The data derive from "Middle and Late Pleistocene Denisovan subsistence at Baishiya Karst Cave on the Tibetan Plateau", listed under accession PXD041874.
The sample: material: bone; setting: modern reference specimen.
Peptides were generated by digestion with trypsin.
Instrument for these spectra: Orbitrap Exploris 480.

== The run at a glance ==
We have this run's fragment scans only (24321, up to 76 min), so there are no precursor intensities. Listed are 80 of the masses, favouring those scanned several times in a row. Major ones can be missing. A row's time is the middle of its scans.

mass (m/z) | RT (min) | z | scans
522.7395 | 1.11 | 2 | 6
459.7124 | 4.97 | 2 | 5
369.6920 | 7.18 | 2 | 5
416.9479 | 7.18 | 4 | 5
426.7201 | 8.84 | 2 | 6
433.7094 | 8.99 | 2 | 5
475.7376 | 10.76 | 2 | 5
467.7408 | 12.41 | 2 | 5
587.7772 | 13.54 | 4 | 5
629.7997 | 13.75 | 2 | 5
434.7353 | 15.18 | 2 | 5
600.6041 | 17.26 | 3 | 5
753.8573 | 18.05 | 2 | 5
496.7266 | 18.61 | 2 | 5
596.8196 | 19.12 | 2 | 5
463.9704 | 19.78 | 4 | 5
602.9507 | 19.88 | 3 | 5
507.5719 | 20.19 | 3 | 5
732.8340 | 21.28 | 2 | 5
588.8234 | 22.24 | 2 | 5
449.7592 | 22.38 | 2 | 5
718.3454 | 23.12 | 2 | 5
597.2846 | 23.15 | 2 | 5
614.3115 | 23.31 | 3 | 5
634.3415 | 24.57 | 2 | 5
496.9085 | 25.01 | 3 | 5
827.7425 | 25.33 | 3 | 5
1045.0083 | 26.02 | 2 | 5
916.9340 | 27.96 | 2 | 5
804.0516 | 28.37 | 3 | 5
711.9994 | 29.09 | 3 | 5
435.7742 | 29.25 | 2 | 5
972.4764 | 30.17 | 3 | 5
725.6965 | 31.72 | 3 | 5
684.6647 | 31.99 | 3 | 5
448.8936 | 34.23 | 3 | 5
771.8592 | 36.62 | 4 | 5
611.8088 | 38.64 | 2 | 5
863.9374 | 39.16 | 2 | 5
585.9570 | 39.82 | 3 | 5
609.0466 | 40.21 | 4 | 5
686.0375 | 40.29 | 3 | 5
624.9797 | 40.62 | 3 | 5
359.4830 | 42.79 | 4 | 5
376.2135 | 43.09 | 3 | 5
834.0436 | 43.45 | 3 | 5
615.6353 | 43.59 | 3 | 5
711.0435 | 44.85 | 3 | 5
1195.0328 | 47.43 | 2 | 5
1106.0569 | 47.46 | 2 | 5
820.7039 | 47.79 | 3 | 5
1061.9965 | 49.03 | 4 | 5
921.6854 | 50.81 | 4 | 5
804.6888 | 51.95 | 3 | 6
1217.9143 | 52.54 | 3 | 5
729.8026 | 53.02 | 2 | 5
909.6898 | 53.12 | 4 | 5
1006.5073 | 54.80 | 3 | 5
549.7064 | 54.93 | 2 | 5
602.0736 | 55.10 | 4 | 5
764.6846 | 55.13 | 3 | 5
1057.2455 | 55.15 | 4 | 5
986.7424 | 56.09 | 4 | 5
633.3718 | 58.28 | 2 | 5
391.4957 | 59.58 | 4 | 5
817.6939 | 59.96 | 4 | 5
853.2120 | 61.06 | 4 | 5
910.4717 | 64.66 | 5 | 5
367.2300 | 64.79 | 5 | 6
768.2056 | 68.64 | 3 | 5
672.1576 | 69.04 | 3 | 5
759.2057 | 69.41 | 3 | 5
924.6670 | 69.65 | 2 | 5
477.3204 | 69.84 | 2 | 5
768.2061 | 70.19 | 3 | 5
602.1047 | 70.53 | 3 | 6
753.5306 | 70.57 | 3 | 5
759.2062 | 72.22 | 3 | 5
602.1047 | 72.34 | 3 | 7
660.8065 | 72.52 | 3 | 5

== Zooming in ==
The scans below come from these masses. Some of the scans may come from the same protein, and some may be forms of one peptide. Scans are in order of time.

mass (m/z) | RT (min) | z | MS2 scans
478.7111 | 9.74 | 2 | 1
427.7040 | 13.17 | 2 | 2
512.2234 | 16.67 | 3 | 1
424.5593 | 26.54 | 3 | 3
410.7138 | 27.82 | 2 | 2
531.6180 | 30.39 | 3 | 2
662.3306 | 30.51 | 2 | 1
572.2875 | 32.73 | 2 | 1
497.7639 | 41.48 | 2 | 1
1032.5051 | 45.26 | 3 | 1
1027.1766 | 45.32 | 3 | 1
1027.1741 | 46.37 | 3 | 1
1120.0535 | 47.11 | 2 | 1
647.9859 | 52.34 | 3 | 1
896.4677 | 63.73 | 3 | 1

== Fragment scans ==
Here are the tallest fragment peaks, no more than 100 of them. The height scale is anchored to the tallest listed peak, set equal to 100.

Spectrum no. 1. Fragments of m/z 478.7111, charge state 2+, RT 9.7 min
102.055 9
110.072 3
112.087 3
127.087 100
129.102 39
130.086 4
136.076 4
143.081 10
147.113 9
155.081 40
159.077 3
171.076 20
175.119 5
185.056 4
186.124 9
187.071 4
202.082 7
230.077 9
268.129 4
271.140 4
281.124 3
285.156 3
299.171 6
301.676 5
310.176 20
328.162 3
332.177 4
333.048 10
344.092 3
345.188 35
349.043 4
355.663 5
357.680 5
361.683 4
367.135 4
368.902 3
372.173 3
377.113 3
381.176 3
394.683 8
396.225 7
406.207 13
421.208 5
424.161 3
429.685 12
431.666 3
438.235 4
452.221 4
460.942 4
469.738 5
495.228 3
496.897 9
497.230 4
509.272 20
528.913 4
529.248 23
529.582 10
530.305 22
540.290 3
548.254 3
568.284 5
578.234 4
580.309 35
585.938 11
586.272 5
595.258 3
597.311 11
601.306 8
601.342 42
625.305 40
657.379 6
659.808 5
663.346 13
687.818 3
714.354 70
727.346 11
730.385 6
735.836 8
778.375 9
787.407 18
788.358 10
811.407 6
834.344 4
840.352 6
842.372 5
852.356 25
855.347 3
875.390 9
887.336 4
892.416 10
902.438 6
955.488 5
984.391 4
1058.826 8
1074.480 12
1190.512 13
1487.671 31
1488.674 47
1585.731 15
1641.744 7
Ranking:
1. NDM(ox)AAQYK	high, 90%
Fragment matches:
129.102  y1-H2O
130.086  y1-NH3
136.076  imm. Y
147.113  y1
202.082  a2
230.077  b2
310.176  y2
355.663  y6-NH3++
377.113  b3
421.208  y3-NH3
438.235  y3
509.272  y4
580.309  y5
663.346  y6-CH4SO
727.346  y6
778.375  y7-CH4SO
842.372  y7

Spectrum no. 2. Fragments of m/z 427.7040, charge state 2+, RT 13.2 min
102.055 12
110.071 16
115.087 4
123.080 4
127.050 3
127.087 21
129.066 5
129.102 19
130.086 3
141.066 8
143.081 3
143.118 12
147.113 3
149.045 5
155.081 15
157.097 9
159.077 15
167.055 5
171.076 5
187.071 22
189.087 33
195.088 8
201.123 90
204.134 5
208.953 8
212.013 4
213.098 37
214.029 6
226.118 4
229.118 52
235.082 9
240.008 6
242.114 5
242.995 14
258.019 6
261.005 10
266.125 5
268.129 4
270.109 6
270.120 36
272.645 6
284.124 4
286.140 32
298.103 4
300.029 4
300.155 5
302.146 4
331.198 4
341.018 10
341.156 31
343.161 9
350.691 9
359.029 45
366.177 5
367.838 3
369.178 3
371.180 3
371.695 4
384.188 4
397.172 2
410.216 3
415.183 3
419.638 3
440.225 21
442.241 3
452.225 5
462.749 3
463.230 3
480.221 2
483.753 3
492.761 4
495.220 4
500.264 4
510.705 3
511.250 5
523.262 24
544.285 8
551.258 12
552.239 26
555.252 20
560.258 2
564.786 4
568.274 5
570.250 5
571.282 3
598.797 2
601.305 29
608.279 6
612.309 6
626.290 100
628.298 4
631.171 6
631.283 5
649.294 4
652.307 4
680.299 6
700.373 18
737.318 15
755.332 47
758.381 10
Ranking:
1. VEADVAGHG	very high, 99%
Fragment matches:
102.055  imm. E
110.071  imm. H
129.066  internal AG
159.077  internal AD-CO
187.071  internal AD
195.088  y2-H2O
201.123  a2
213.098  y2
229.118  b2
266.125  internal AGH
270.120  y3
286.140  internal ADV
300.155  b3
341.156  y4
343.161  internal DVAG
397.172  b4-H2O
415.183  b4
440.225  y5
555.252  y6
608.279  y7-H2O
626.290  y7
737.318  y8-H2O
755.332  y8

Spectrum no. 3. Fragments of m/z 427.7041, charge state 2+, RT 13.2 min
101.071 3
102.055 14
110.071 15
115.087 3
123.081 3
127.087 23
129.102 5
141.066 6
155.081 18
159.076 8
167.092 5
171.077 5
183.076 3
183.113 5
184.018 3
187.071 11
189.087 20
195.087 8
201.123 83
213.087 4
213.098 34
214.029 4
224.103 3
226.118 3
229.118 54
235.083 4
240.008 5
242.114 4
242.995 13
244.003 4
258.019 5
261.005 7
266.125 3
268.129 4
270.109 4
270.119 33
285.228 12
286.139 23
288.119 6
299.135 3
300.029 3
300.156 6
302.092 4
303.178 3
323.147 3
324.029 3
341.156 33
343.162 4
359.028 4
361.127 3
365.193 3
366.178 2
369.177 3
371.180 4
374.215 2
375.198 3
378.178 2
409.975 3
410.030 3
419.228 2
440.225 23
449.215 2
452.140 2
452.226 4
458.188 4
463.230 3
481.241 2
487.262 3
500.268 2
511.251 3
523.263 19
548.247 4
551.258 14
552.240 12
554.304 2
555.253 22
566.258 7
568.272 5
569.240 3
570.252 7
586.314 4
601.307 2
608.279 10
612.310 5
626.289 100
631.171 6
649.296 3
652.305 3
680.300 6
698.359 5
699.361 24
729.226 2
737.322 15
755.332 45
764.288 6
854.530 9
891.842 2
Same precursor as scan 2 and at about the same time. The peaks in common include that scan's b3, y2, y3, y4, y5, y6, y7 and y8.
Ranking:
1. VEADVAGHG	very high, 99%
Fragment matches:
102.055  imm. E
110.071  imm. H
159.076  internal AD-CO
187.071  internal AD
195.087  y2-H2O
201.123  a2
213.098  y2
229.118  b2
266.125  internal AGH
270.119  y3
286.139  internal ADV
300.156  b3
323.147  y4-H2O
341.156  y4
343.162  internal DVAG
365.193  internal VAGH
440.225  y5
555.253  y6
608.279  y7-H2O
626.289  y7
737.322  y8-H2O
755.332  y8

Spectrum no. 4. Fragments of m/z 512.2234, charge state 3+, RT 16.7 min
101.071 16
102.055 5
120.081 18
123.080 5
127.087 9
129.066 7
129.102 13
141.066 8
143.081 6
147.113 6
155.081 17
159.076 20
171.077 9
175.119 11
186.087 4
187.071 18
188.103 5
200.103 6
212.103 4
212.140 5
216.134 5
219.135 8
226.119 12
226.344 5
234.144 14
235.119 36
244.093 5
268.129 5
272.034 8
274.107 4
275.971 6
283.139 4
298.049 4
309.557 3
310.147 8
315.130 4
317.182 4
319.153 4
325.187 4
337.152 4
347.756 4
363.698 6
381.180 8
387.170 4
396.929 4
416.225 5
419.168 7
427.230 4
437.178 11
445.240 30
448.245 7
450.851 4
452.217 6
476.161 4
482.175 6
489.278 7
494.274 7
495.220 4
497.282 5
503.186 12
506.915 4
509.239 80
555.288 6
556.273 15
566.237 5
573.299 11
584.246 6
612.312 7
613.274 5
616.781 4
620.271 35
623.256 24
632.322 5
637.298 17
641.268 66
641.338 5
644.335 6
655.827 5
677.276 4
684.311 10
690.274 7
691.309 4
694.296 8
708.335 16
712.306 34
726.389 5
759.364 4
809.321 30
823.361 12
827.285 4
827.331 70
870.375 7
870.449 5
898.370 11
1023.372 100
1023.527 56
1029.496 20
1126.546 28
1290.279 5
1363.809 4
Ranking:
1. HPSDFGADAQGAM(ox)SK	very high, 99%
Fragment matches:
101.071  imm. Q
120.081  imm. F
129.066  internal GA
129.102  y1-H2O
147.113  y1
159.076  internal AD-CO
186.087  internal QG
187.071  internal AD
200.103  internal AQ
216.134  y2-H2O
234.144  y2
235.119  b2
244.093  internal GAD
310.147  y6-H2O++
315.130  internal DAQ
317.182  y3-CH4SO
319.153  y6++
381.180  y3
419.168  b4-H2O
437.178  b4
445.240  y5-CH4SO
452.217  y4
509.239  y5
566.237  b5-H2O
573.299  y6-CH4SO
584.246  b5
613.274  a6
620.271  y6-NH3
623.256  b6-H2O
637.298  y6
641.268  b6
644.335  y7-CH4SO
684.311  a7
691.309  y7-NH3
694.296  b7-H2O
708.335  y7
712.306  b7
759.364  y8-CH4SO
809.321  b8-H2O
823.361  y8
827.331  b8
870.375  a9
898.370  b9

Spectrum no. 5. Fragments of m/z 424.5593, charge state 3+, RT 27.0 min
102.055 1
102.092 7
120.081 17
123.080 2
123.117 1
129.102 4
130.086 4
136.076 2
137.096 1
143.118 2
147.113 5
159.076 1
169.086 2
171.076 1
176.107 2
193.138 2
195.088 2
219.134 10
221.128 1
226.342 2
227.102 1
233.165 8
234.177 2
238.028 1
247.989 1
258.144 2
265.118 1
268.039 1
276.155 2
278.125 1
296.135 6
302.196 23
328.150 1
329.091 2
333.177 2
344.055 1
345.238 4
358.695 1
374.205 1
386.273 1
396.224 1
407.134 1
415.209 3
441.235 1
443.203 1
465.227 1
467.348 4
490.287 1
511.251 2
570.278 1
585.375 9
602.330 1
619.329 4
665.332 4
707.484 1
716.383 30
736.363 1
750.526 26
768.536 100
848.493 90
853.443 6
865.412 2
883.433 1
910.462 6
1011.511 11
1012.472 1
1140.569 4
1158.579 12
Ranking:
1. LFTGHPETLEK	very high, 99%
Fragment matches:
102.055  imm. E
120.081  imm. F
129.102  y1-H2O
130.086  y1-NH3
147.113  y1
233.165  a2
258.144  y2-H2O
276.155  y2
278.125  internal TGH-H2O
296.135  internal TGH
328.150  internal PET
358.695  y6++
441.235  internal PETL
443.203  internal FTGH
490.287  y4
570.278  internal PETLE
619.329  y5
716.383  y6
853.443  y7
883.433  b8
910.462  y8
1011.511  y9
1140.569  y10-H2O
1158.579  y10

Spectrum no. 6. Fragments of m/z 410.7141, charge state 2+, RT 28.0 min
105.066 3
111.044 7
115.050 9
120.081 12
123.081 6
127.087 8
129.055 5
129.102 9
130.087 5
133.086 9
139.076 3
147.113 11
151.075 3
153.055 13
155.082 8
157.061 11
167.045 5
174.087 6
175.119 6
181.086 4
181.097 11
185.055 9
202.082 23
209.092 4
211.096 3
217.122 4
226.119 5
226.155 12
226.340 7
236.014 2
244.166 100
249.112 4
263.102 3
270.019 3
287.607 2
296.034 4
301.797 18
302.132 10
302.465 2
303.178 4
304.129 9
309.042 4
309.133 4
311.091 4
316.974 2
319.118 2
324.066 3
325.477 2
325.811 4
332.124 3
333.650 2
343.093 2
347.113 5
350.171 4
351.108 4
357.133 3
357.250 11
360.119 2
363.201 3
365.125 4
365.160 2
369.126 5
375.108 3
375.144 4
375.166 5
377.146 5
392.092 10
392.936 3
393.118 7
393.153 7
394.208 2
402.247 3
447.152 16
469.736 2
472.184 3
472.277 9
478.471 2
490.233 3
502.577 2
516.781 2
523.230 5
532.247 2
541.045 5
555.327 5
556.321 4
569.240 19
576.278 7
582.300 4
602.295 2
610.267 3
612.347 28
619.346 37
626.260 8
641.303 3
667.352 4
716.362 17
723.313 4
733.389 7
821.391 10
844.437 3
Ranking:
1. SNFDIPK	very high, 99%
Fragment matches:
120.081  imm. F
129.102  y1-H2O
130.087  y1-NH3
147.113  y1
174.087  a2
185.055  b2-NH3
202.082  b2
226.155  y2-H2O
244.166  y2
332.124  b3-NH3
357.250  y3
377.146  internal NFD
447.152  b4-NH3
472.277  y4
490.233  internal NFDI
619.346  y5
716.362  y6-NH3
733.389  y6

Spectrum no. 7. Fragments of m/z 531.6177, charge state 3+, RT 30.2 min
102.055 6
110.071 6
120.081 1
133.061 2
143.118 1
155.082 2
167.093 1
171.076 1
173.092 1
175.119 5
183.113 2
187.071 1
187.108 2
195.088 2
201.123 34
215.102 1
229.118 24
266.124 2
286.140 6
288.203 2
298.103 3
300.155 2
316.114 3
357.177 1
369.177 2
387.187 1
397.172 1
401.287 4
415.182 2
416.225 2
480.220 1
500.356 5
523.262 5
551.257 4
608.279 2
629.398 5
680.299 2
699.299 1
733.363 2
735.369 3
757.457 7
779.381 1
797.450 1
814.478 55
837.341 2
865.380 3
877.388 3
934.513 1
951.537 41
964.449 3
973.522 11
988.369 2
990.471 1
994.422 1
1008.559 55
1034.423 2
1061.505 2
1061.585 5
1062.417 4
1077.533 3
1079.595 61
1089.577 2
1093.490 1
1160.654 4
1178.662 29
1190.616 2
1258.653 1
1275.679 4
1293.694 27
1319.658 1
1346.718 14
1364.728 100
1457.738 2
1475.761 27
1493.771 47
Compared with scan 3, the neutral mass is about 738.44 Da heavier. Shared peaks include that scan's b2 and b3. Shifted by that mass: scan 3's y2 to 951.537 (y8 here), y3 to 1008.559 (y9 here), y4 to 1079.595 (y10 here), y5 to 1178.662 (y11 here), y6 to 1293.694 (y12 here).
Ranking:
1. VEADVAGHGQEVLIR	very high, 99%
Fragment matches:
102.055  imm. E
110.071  imm. H
167.093  internal GH-CO
175.119  y1
187.071  internal AD
187.108  internal DV-CO
195.088  internal GH
201.123  a2
215.102  internal DV
229.118  b2
266.124  internal AGH
286.140  internal ADV
288.203  y2
298.103  internal EAD-H2O
300.155  b3
316.114  internal EAD
357.177  internal QEV
387.187  a4
397.172  b4-H2O
401.287  y3
415.182  b4
500.356  y4
629.398  y5
757.457  y6
797.450  y7-NH3
814.478  y7
934.513  y8-NH3
951.537  y8
964.449  b10
1008.559  y9
1061.585  y10-H2O
1079.595  y10
1093.490  b11
1160.654  y11-H2O
1178.662  y11
1275.679  y12-H2O
1293.694  y12
1346.718  y13-H2O
1364.728  y13
1475.761  y14-H2O
1493.771  y14

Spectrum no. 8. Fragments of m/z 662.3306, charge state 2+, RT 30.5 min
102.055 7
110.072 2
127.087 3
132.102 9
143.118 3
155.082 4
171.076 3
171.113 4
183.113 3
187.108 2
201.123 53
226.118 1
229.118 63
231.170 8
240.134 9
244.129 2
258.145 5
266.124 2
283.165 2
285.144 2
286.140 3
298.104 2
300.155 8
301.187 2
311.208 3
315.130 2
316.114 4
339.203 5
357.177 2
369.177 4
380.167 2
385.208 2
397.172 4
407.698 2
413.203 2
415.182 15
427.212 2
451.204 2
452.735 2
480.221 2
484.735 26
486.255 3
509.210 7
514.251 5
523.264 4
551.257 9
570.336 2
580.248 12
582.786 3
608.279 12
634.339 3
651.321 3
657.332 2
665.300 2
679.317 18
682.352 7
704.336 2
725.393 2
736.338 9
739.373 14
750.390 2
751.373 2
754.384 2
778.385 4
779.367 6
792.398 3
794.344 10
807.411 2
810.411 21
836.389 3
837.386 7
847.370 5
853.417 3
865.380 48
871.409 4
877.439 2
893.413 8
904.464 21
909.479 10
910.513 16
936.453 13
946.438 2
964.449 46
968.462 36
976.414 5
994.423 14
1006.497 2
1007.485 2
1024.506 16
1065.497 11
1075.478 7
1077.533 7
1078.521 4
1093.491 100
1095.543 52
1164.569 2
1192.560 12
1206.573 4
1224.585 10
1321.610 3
Compared with scan 7, the neutral mass is about 269.18 Da lighter. The peaks in common include scan 7's b2, b3, b4, b10 and b11. Moved by the same mass: scan 7's y3 to 132.102 (y1 here), y4 to 231.170 (y2 here), y8 to 682.352 (y6 here), y9 to 739.373 (y7 here), y10 to 810.411 (y8 here).
Ranking:
1. VEADVAGHGQEVL	very high, 99%
Fragment matches:
102.055  imm. E
110.072  imm. H
132.102  y1
143.118  internal VA-CO
171.113  internal VA
201.123  a2
229.118  b2
231.170  y2
266.124  internal AGH
286.140  internal ADV
298.104  internal EAD-H2O
300.155  b3
315.130  internal GQE
316.114  internal EAD
357.177  internal QEV
380.167  internal GHGQ
397.172  b4-H2O
415.182  b4
486.255  a5
514.251  b5
682.352  y6
739.373  y7
751.373  a8
779.367  b8
792.398  y8-H2O
810.411  y8
836.389  b9
909.479  y9
936.453  a10
946.438  b10-H2O
964.449  b10
1006.497  y10-H2O
1007.485  y10-NH3
1024.506  y10
1065.497  a11
1075.478  b11-H2O
1077.533  y11-H2O
1078.521  y11-NH3
1093.491  b11
1095.543  y11
1164.569  a12
1192.560  b12
1206.573  y12-H2O
1224.585  y12

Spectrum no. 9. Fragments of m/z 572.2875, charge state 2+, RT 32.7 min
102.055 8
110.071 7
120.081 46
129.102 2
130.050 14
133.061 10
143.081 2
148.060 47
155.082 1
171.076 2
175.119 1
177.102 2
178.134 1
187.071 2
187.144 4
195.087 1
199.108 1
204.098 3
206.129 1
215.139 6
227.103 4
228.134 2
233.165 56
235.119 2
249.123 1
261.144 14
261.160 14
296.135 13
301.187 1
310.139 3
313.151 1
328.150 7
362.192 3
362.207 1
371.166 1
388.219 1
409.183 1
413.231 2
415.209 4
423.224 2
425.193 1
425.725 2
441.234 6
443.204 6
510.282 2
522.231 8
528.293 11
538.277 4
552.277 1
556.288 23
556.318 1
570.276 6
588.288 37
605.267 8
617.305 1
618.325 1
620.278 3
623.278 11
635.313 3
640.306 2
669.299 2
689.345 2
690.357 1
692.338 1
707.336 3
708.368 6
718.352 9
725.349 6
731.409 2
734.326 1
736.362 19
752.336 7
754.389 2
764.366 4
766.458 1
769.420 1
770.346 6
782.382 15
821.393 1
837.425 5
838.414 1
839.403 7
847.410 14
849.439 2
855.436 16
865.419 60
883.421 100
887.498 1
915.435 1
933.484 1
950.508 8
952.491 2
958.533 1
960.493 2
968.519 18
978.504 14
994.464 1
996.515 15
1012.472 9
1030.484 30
Compared with scan 5, the neutral mass is about 128.10 Da lighter. Shifted by that mass: scan 5's y2 to 148.060 (y1 here), y4 to 362.192 (y3 here), y6 to 588.288 (y5 here), y7 to 725.349 (y6 here), y10 to 1030.484 (y9 here).
Ranking:
1. LFTGHPETLE	very high, 99%
Fragment matches:
102.055  imm. E
110.071  imm. H
120.081  imm. F
130.050  y1-H2O
148.060  y1
187.144  internal TL-CO
195.087  internal GH
199.108  internal PE-CO
215.139  internal TL
227.103  internal PE
233.165  a2
235.119  internal HP
249.123  internal FT
261.144  y2
261.160  b2
296.135  internal TGH
310.139  internal PET-H2O
328.150  internal PET
362.192  y3
362.207  b3
441.234  internal PETL
443.204  internal FTGH
528.293  a5
538.277  b5-H2O
556.288  b5
570.276  y5-H2O
588.288  y5
707.336  y6-H2O
725.349  y6
754.389  a7
764.366  b7-H2O
782.382  b7
865.419  b8-H2O
968.519  a9
978.504  b9-H2O
996.515  b9
1012.472  y9-H2O
1030.484  y9

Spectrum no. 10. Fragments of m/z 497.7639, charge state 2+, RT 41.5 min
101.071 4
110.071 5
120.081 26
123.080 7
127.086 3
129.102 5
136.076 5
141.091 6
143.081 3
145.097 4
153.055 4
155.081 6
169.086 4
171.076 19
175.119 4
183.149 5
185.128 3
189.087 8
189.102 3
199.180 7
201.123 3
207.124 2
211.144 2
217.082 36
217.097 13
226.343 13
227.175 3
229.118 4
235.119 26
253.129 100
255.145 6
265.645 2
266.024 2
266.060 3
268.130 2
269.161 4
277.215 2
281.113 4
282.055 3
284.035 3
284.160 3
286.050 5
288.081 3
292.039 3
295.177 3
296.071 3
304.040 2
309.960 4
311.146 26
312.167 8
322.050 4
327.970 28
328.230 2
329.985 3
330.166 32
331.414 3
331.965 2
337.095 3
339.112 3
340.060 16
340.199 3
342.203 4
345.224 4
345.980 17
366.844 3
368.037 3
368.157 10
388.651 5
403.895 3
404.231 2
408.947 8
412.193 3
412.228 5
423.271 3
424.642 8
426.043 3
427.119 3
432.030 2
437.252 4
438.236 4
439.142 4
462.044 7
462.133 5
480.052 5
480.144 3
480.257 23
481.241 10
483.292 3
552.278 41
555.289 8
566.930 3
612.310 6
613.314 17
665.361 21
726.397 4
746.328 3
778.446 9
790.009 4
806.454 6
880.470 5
Ranking:
1. TDLLALDPH	very high, 99%
Fragment matches:
110.071  imm. H
189.087  a2
217.082  b2
235.119  y2-H2O
253.129  y2
330.166  b3
342.203  internal DLL
368.157  y3
438.236  y8-H2O++
481.241  y4
552.278  y5
665.361  y6
778.446  y7

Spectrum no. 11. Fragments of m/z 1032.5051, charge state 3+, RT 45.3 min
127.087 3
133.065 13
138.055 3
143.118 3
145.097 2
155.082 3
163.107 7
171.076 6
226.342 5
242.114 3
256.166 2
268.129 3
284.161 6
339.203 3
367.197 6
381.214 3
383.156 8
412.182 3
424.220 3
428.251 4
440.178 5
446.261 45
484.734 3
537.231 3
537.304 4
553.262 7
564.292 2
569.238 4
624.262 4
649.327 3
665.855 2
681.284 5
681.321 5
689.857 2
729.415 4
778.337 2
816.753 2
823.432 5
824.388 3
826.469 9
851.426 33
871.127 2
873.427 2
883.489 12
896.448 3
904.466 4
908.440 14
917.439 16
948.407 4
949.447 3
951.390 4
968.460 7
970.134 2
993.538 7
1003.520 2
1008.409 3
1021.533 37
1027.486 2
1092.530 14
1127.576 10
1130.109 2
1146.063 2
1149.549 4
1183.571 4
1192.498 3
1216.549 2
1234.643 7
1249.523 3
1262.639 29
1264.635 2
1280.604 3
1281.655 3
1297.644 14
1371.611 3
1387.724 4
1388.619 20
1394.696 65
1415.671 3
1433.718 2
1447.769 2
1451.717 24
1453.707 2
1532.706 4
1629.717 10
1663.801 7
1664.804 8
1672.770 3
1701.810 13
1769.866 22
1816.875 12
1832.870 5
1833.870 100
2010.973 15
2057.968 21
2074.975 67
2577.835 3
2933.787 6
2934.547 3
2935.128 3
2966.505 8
Ranking:
1. GIP(ox)GPVGEQGLPGSP(ox)GPDGPP(ox)GPM(ox)GP(ox)P(ox)GLP(ox)GLK	very low, 30%
2. GIP(ox)GPVGEQGLPGSP(ox)GPDGPP(ox)GP(ox)MGP(ox)P(ox)GLP(ox)GLK	very low, 5%
The site of the modification is ambiguous.
Fragment matches for the first candidate:
127.087  internal GP-CO
143.118  a2
155.082  internal GP
171.076  internal P(ox)G
242.114  internal PGS
256.166  a3
268.129  internal P(ox)GP
284.161  b3
367.197  internal P(ox)GPV
381.214  internal IP(ox)GP
383.156  internal P(ox)GPD
412.182  internal PGSP(ox)G
424.220  internal P(ox)GPVG
440.178  internal P(ox)GPDG
537.231  internal P(ox)GPDGP
537.304  b6
553.262  internal P(ox)GPVGE
564.292  y11++
569.238  internal PP(ox)GPM(ox)G
649.327  y13++
823.432  a9
826.469  y8
851.426  b9
883.489  y9
908.440  b10
917.439  y19++
993.538  a11
1003.520  b11-H2O
1021.533  b11
1127.576  y11
1234.643  a14
1262.639  b14
1297.644  y13
1387.724  y15-CH4SO
1394.696  y14
1415.671  b16-NH3
1451.717  y15
1663.801  y17
1664.804  y17 M+1
1701.810  b19
1769.866  y19-CH4SO
1833.870  y19
2010.973  y22-CH4SO
2074.975  y22

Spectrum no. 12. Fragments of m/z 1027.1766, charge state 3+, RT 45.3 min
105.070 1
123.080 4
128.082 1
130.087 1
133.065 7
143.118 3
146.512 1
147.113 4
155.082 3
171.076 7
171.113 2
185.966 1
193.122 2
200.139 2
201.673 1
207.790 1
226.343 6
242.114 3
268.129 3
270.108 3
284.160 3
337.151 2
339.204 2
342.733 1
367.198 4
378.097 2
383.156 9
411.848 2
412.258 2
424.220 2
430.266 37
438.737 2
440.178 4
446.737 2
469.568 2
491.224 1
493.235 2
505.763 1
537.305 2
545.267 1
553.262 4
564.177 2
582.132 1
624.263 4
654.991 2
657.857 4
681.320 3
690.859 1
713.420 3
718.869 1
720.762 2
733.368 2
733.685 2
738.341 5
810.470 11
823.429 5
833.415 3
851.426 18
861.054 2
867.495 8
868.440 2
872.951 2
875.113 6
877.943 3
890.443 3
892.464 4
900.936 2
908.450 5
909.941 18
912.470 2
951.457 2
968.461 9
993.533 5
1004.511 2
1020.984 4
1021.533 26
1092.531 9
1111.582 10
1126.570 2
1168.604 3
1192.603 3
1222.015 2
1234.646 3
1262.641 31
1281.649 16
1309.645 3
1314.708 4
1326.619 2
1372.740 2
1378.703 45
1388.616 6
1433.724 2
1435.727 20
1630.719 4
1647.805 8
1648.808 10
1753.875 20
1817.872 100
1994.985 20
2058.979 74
Ranking:
1. GIP(ox)GPVGEQGLPGSP(ox)GPDGPP(ox)GPM(ox)GPP(ox)GLP(ox)GLK	low, 60%
2. GIP(ox)GPVGEQGLPGSP(ox)GPDGPP(ox)GP(ox)MGPP(ox)GLP(ox)GLK	very low, 10%
The site of the modification is ambiguous.
Fragment matches for the first candidate:
130.087  y1-NH3
143.118  a2
147.113  y1
155.082  internal GP
171.076  internal P(ox)G
171.113  b2
242.114  internal PGS
268.129  internal P(ox)GP
270.108  internal GPD
284.160  b3
367.198  internal P(ox)GPV
383.156  internal P(ox)GPD
412.258  y4-H2O
424.220  internal P(ox)GPVG
430.266  y4
440.178  internal P(ox)GPDG
537.305  b6
553.262  internal P(ox)GPVGE
713.420  y7
810.470  y8
823.429  a9
833.415  b9-H2O
851.426  b9
867.495  y9
890.443  b10-H2O
900.936  y19-NH3++
908.450  b10
993.533  a11
1004.511  b11-NH3
1020.984  y22-H2O++
1021.533  b11
1111.582  y11
1168.604  y12
1234.646  a14
1262.641  b14
1281.649  y13
1314.708  y14-CH4SO
1378.703  y14
1435.727  y15
1647.805  y17
1648.808  y17 M+1
1753.875  y19-CH4SO
1817.872  y19
1994.985  y22-CH4SO
2058.979  y22

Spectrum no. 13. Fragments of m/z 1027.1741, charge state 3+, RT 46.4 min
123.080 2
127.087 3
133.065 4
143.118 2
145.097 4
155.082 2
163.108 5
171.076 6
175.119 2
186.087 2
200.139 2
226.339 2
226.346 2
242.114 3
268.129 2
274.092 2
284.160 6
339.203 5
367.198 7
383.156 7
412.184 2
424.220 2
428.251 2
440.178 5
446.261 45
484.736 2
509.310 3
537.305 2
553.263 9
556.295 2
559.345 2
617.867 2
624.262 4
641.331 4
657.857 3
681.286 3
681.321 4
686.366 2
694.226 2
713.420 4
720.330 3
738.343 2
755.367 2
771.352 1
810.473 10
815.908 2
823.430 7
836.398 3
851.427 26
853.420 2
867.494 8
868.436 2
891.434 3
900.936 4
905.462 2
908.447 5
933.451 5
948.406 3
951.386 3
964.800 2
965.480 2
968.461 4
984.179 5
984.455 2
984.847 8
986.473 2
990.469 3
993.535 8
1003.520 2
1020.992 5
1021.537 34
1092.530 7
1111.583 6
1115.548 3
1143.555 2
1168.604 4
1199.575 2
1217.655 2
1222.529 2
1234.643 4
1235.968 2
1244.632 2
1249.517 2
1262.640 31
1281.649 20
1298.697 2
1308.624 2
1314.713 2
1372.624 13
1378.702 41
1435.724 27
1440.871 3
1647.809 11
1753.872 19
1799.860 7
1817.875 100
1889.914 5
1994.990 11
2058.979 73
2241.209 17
Ranking:
1. GIP(ox)GPVGEQGLPGSP(ox)GPDGPP(ox)GPM(ox)GPP(ox)GLP(ox)GLK	very low, 30%
2. GIP(ox)GPVGEQGLPGSP(ox)GPDGPP(ox)GP(ox)MGPP(ox)GLP(ox)GLK	very low, 5%
The site of the modification is ambiguous.
Fragment matches for the first candidate:
127.087  internal GP-CO
143.118  a2
155.082  internal GP
171.076  internal P(ox)G
186.087  internal QG
242.114  internal PGS
268.129  internal P(ox)GP
284.160  b3
367.198  internal P(ox)GPV
383.156  internal P(ox)GPD
412.184  internal PGSP(ox)G
424.220  internal P(ox)GPVG
440.178  internal P(ox)GPDG
509.310  a6
537.305  b6
553.263  internal P(ox)GPVGE
556.295  y11++
641.331  y13++
713.420  y7
810.473  y8
823.430  a9
851.427  b9
867.494  y9
900.936  y19-NH3++
908.447  b10
993.535  a11
1003.520  b11-H2O
1020.992  y22-H2O++
1021.537  b11
1111.583  y11
1168.604  y12
1217.655  y13-CH4SO
1234.643  a14
1244.632  b14-H2O
1262.640  b14
1281.649  y13
1314.713  y14-CH4SO
1378.702  y14
1435.724  y15
1647.809  y17
1753.872  y19-CH4SO
1799.860  y19-H2O
1817.875  y19
1994.990  y22-CH4SO
2058.979  y22

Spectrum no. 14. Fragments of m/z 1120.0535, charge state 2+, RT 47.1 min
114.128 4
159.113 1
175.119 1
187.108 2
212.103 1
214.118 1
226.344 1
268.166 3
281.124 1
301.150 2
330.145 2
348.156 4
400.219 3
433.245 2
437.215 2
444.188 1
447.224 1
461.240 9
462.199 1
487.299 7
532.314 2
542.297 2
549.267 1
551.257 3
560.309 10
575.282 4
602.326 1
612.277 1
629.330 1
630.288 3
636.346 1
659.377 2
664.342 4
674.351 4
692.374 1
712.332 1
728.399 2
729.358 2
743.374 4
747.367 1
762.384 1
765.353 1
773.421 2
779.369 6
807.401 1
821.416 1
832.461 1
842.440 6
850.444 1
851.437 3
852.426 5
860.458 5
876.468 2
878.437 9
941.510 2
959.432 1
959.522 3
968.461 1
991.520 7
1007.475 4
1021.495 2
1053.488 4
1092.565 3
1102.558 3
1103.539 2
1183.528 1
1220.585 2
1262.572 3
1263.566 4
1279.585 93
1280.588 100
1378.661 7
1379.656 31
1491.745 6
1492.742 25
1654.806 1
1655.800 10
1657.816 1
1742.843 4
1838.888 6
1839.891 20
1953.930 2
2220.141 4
Ranking:
1. VSVNPSYLVPESDYSN(deam)NVVR	high, 95%
Fragment matches:
159.113  a2
175.119  y1
187.108  b2
212.103  internal NP
214.118  internal VN
268.166  b3-H2O
301.150  internal SVN
330.145  internal PSY-H2O
348.156  internal PSY
400.219  b4
461.240  internal PSYL
462.199  internal NPSY
487.299  y4
560.309  internal PSYLV
602.326  y5
729.358  b7-H2O
747.367  b7
832.461  a8
842.440  b8-H2O
852.426  y7
860.458  b8
941.510  b9-H2O
959.522  b9
968.461  y17-H2O++
1183.528  y10
1262.572  y11-H2O
1263.566  y11-NH3
1280.588  y11
1379.656  y12
1492.742  y13
1655.800  y14
1742.843  y15
1839.891  y16
1953.930  y17

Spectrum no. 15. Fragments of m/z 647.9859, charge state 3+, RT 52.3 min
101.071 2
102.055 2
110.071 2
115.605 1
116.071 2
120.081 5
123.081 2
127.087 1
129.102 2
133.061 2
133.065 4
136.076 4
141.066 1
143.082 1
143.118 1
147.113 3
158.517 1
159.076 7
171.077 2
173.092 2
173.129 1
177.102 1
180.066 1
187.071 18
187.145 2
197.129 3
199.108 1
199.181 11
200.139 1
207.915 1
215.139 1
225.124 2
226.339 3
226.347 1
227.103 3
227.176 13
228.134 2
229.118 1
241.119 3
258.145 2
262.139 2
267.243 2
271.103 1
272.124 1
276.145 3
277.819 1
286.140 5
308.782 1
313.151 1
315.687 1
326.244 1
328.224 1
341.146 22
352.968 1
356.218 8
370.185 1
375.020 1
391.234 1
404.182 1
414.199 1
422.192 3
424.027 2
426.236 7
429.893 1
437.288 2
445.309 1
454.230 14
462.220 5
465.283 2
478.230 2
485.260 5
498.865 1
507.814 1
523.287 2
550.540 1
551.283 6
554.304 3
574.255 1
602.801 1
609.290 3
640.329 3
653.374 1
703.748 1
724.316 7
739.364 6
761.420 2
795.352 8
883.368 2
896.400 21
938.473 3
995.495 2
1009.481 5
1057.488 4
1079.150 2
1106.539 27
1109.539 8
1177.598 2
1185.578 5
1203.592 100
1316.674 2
Ranking:
1. DAVPENLPPLTADFAEDK	very high, 99%
Fragment matches:
102.055  imm. E
120.081  imm. F
129.102  y1-H2O
147.113  y1
159.076  a2
173.092  internal TA
187.071  b2
187.145  internal LT-CO
197.129  internal VP
199.108  internal PE-CO
200.139  internal NL-CO
215.139  internal LT
227.103  internal PE
228.134  internal NL
258.145  a3
262.139  y2
286.140  b3
341.146  internal PEN
454.230  internal PENL
462.220  y4
551.283  internal PENLP
609.290  y5
724.316  y6
739.364  b7
795.352  y7
896.400  y8
1009.481  y9
1106.539  y10
1185.578  y11-H2O
1203.592  y11
1316.674  y12

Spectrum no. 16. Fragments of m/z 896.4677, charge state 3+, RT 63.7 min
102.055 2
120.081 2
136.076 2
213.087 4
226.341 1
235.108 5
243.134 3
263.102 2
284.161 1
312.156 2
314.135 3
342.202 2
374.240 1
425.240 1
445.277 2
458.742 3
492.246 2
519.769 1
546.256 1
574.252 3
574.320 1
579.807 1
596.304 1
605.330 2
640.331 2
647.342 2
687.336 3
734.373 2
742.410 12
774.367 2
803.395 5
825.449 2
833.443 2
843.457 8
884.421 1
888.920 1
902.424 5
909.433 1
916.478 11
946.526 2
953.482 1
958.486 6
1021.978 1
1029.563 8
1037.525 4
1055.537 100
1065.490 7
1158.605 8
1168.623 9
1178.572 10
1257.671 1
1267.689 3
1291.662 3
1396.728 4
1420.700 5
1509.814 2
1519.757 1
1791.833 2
Ranking:
1. DFPDVLSGAYIIEVIPDTPAEAGGLK	very high, 99%
Fragment matches:
102.055  imm. E
120.081  imm. F
136.076  imm. Y
213.087  internal PD
235.108  a2
243.134  internal IE
263.102  b2
312.156  internal PDV
314.135  internal PDT
342.202  internal IEV
374.240  y4
425.240  internal PDVL
445.277  y5
546.256  a5
574.252  b5
574.320  y6
687.336  b6
742.410  y8
774.367  b7
825.449  y9-H2O
843.457  y9
884.421  b9-H2O
902.424  b9
958.486  y10
1037.525  y11-H2O
1055.537  y11
1065.490  b10
1168.623  y12
1178.572  b11
1267.689  y13
1291.662  b12
1396.728  y14
1420.700  b13
1509.814  y15
1519.757  b14

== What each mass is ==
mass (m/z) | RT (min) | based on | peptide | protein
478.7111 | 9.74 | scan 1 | NDM(ox)AAQYK | Nitrite reductase MB (A0A8C6E0P9)
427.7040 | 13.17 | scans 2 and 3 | VEADVAGHG | Nitrite reductase MB (A0A8C6E0P9)
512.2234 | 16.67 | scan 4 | HPSDFGADAQGAM(ox)SK | Nitrite reductase MB (A0A8C6E0P9)
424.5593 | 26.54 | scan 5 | LFTGHPETLEK | Nitrite reductase MB (A0A8C6E0P9)
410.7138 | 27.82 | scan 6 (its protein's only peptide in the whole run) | SNFDIPK | Lipocalin/cytosolic fatty-acid binding domain-containing protein (A0A8C6FYP1) (rests on one peptide)
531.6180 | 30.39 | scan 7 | VEADVAGHGQEVLIR | Nitrite reductase MB (A0A8C6E0P9)
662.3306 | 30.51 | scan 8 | VEADVAGHGQEVL | Nitrite reductase MB (A0A8C6E0P9)
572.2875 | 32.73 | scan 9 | LFTGHPETLE | Nitrite reductase MB (A0A8C6E0P9)
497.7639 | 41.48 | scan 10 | TDLLALDPH | ALPL
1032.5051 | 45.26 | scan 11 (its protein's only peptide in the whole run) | GIP(ox)GPVGEQGLPGSP(ox)GPDGPP(ox)GPM(ox)GP(ox)P(ox)GLP(ox)GLK (only a guess) | Fibrillar collagen NC1 domain-containing protein (A0A5E4AB79), if the peptide is right (rests on one peptide)
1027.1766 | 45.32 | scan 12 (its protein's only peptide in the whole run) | GIP(ox)GPVGEQGLPGSP(ox)GPDGPP(ox)GPM(ox)GPP(ox)GLP(ox)GLK (uncertain) | Fibrillar collagen NC1 domain-containing protein (A0A5E4AB79), if the peptide is right (rests on one peptide)
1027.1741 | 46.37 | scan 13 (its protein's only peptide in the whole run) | GIP(ox)GPVGEQGLPGSP(ox)GPDGPP(ox)GPM(ox)GPP(ox)GLP(ox)GLK (only a guess) | Fibrillar collagen NC1 domain-containing protein (A0A5E4AB79), if the peptide is right (rests on one peptide)
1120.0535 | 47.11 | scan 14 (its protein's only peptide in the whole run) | VSVNPSYLVPESDYSN(deam)NVVR | LOX (rests on one peptide)
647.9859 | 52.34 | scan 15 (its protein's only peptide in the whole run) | DAVPENLPPLTADFAEDK | ALB (rests on one peptide)
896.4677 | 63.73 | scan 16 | DFPDVLSGAYIIEVIPDTPAEAGGLK | HTRA1

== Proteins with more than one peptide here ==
- Scans 1, 2, 3, 4, 5, 7, 8 and 9: 7 peptides of Nitrite reductase MB (MB, A0A8C6E0P9, Moschus moschiferus). These scans cover residues 65-90, 167-181 and 188-195 of its 201 residues.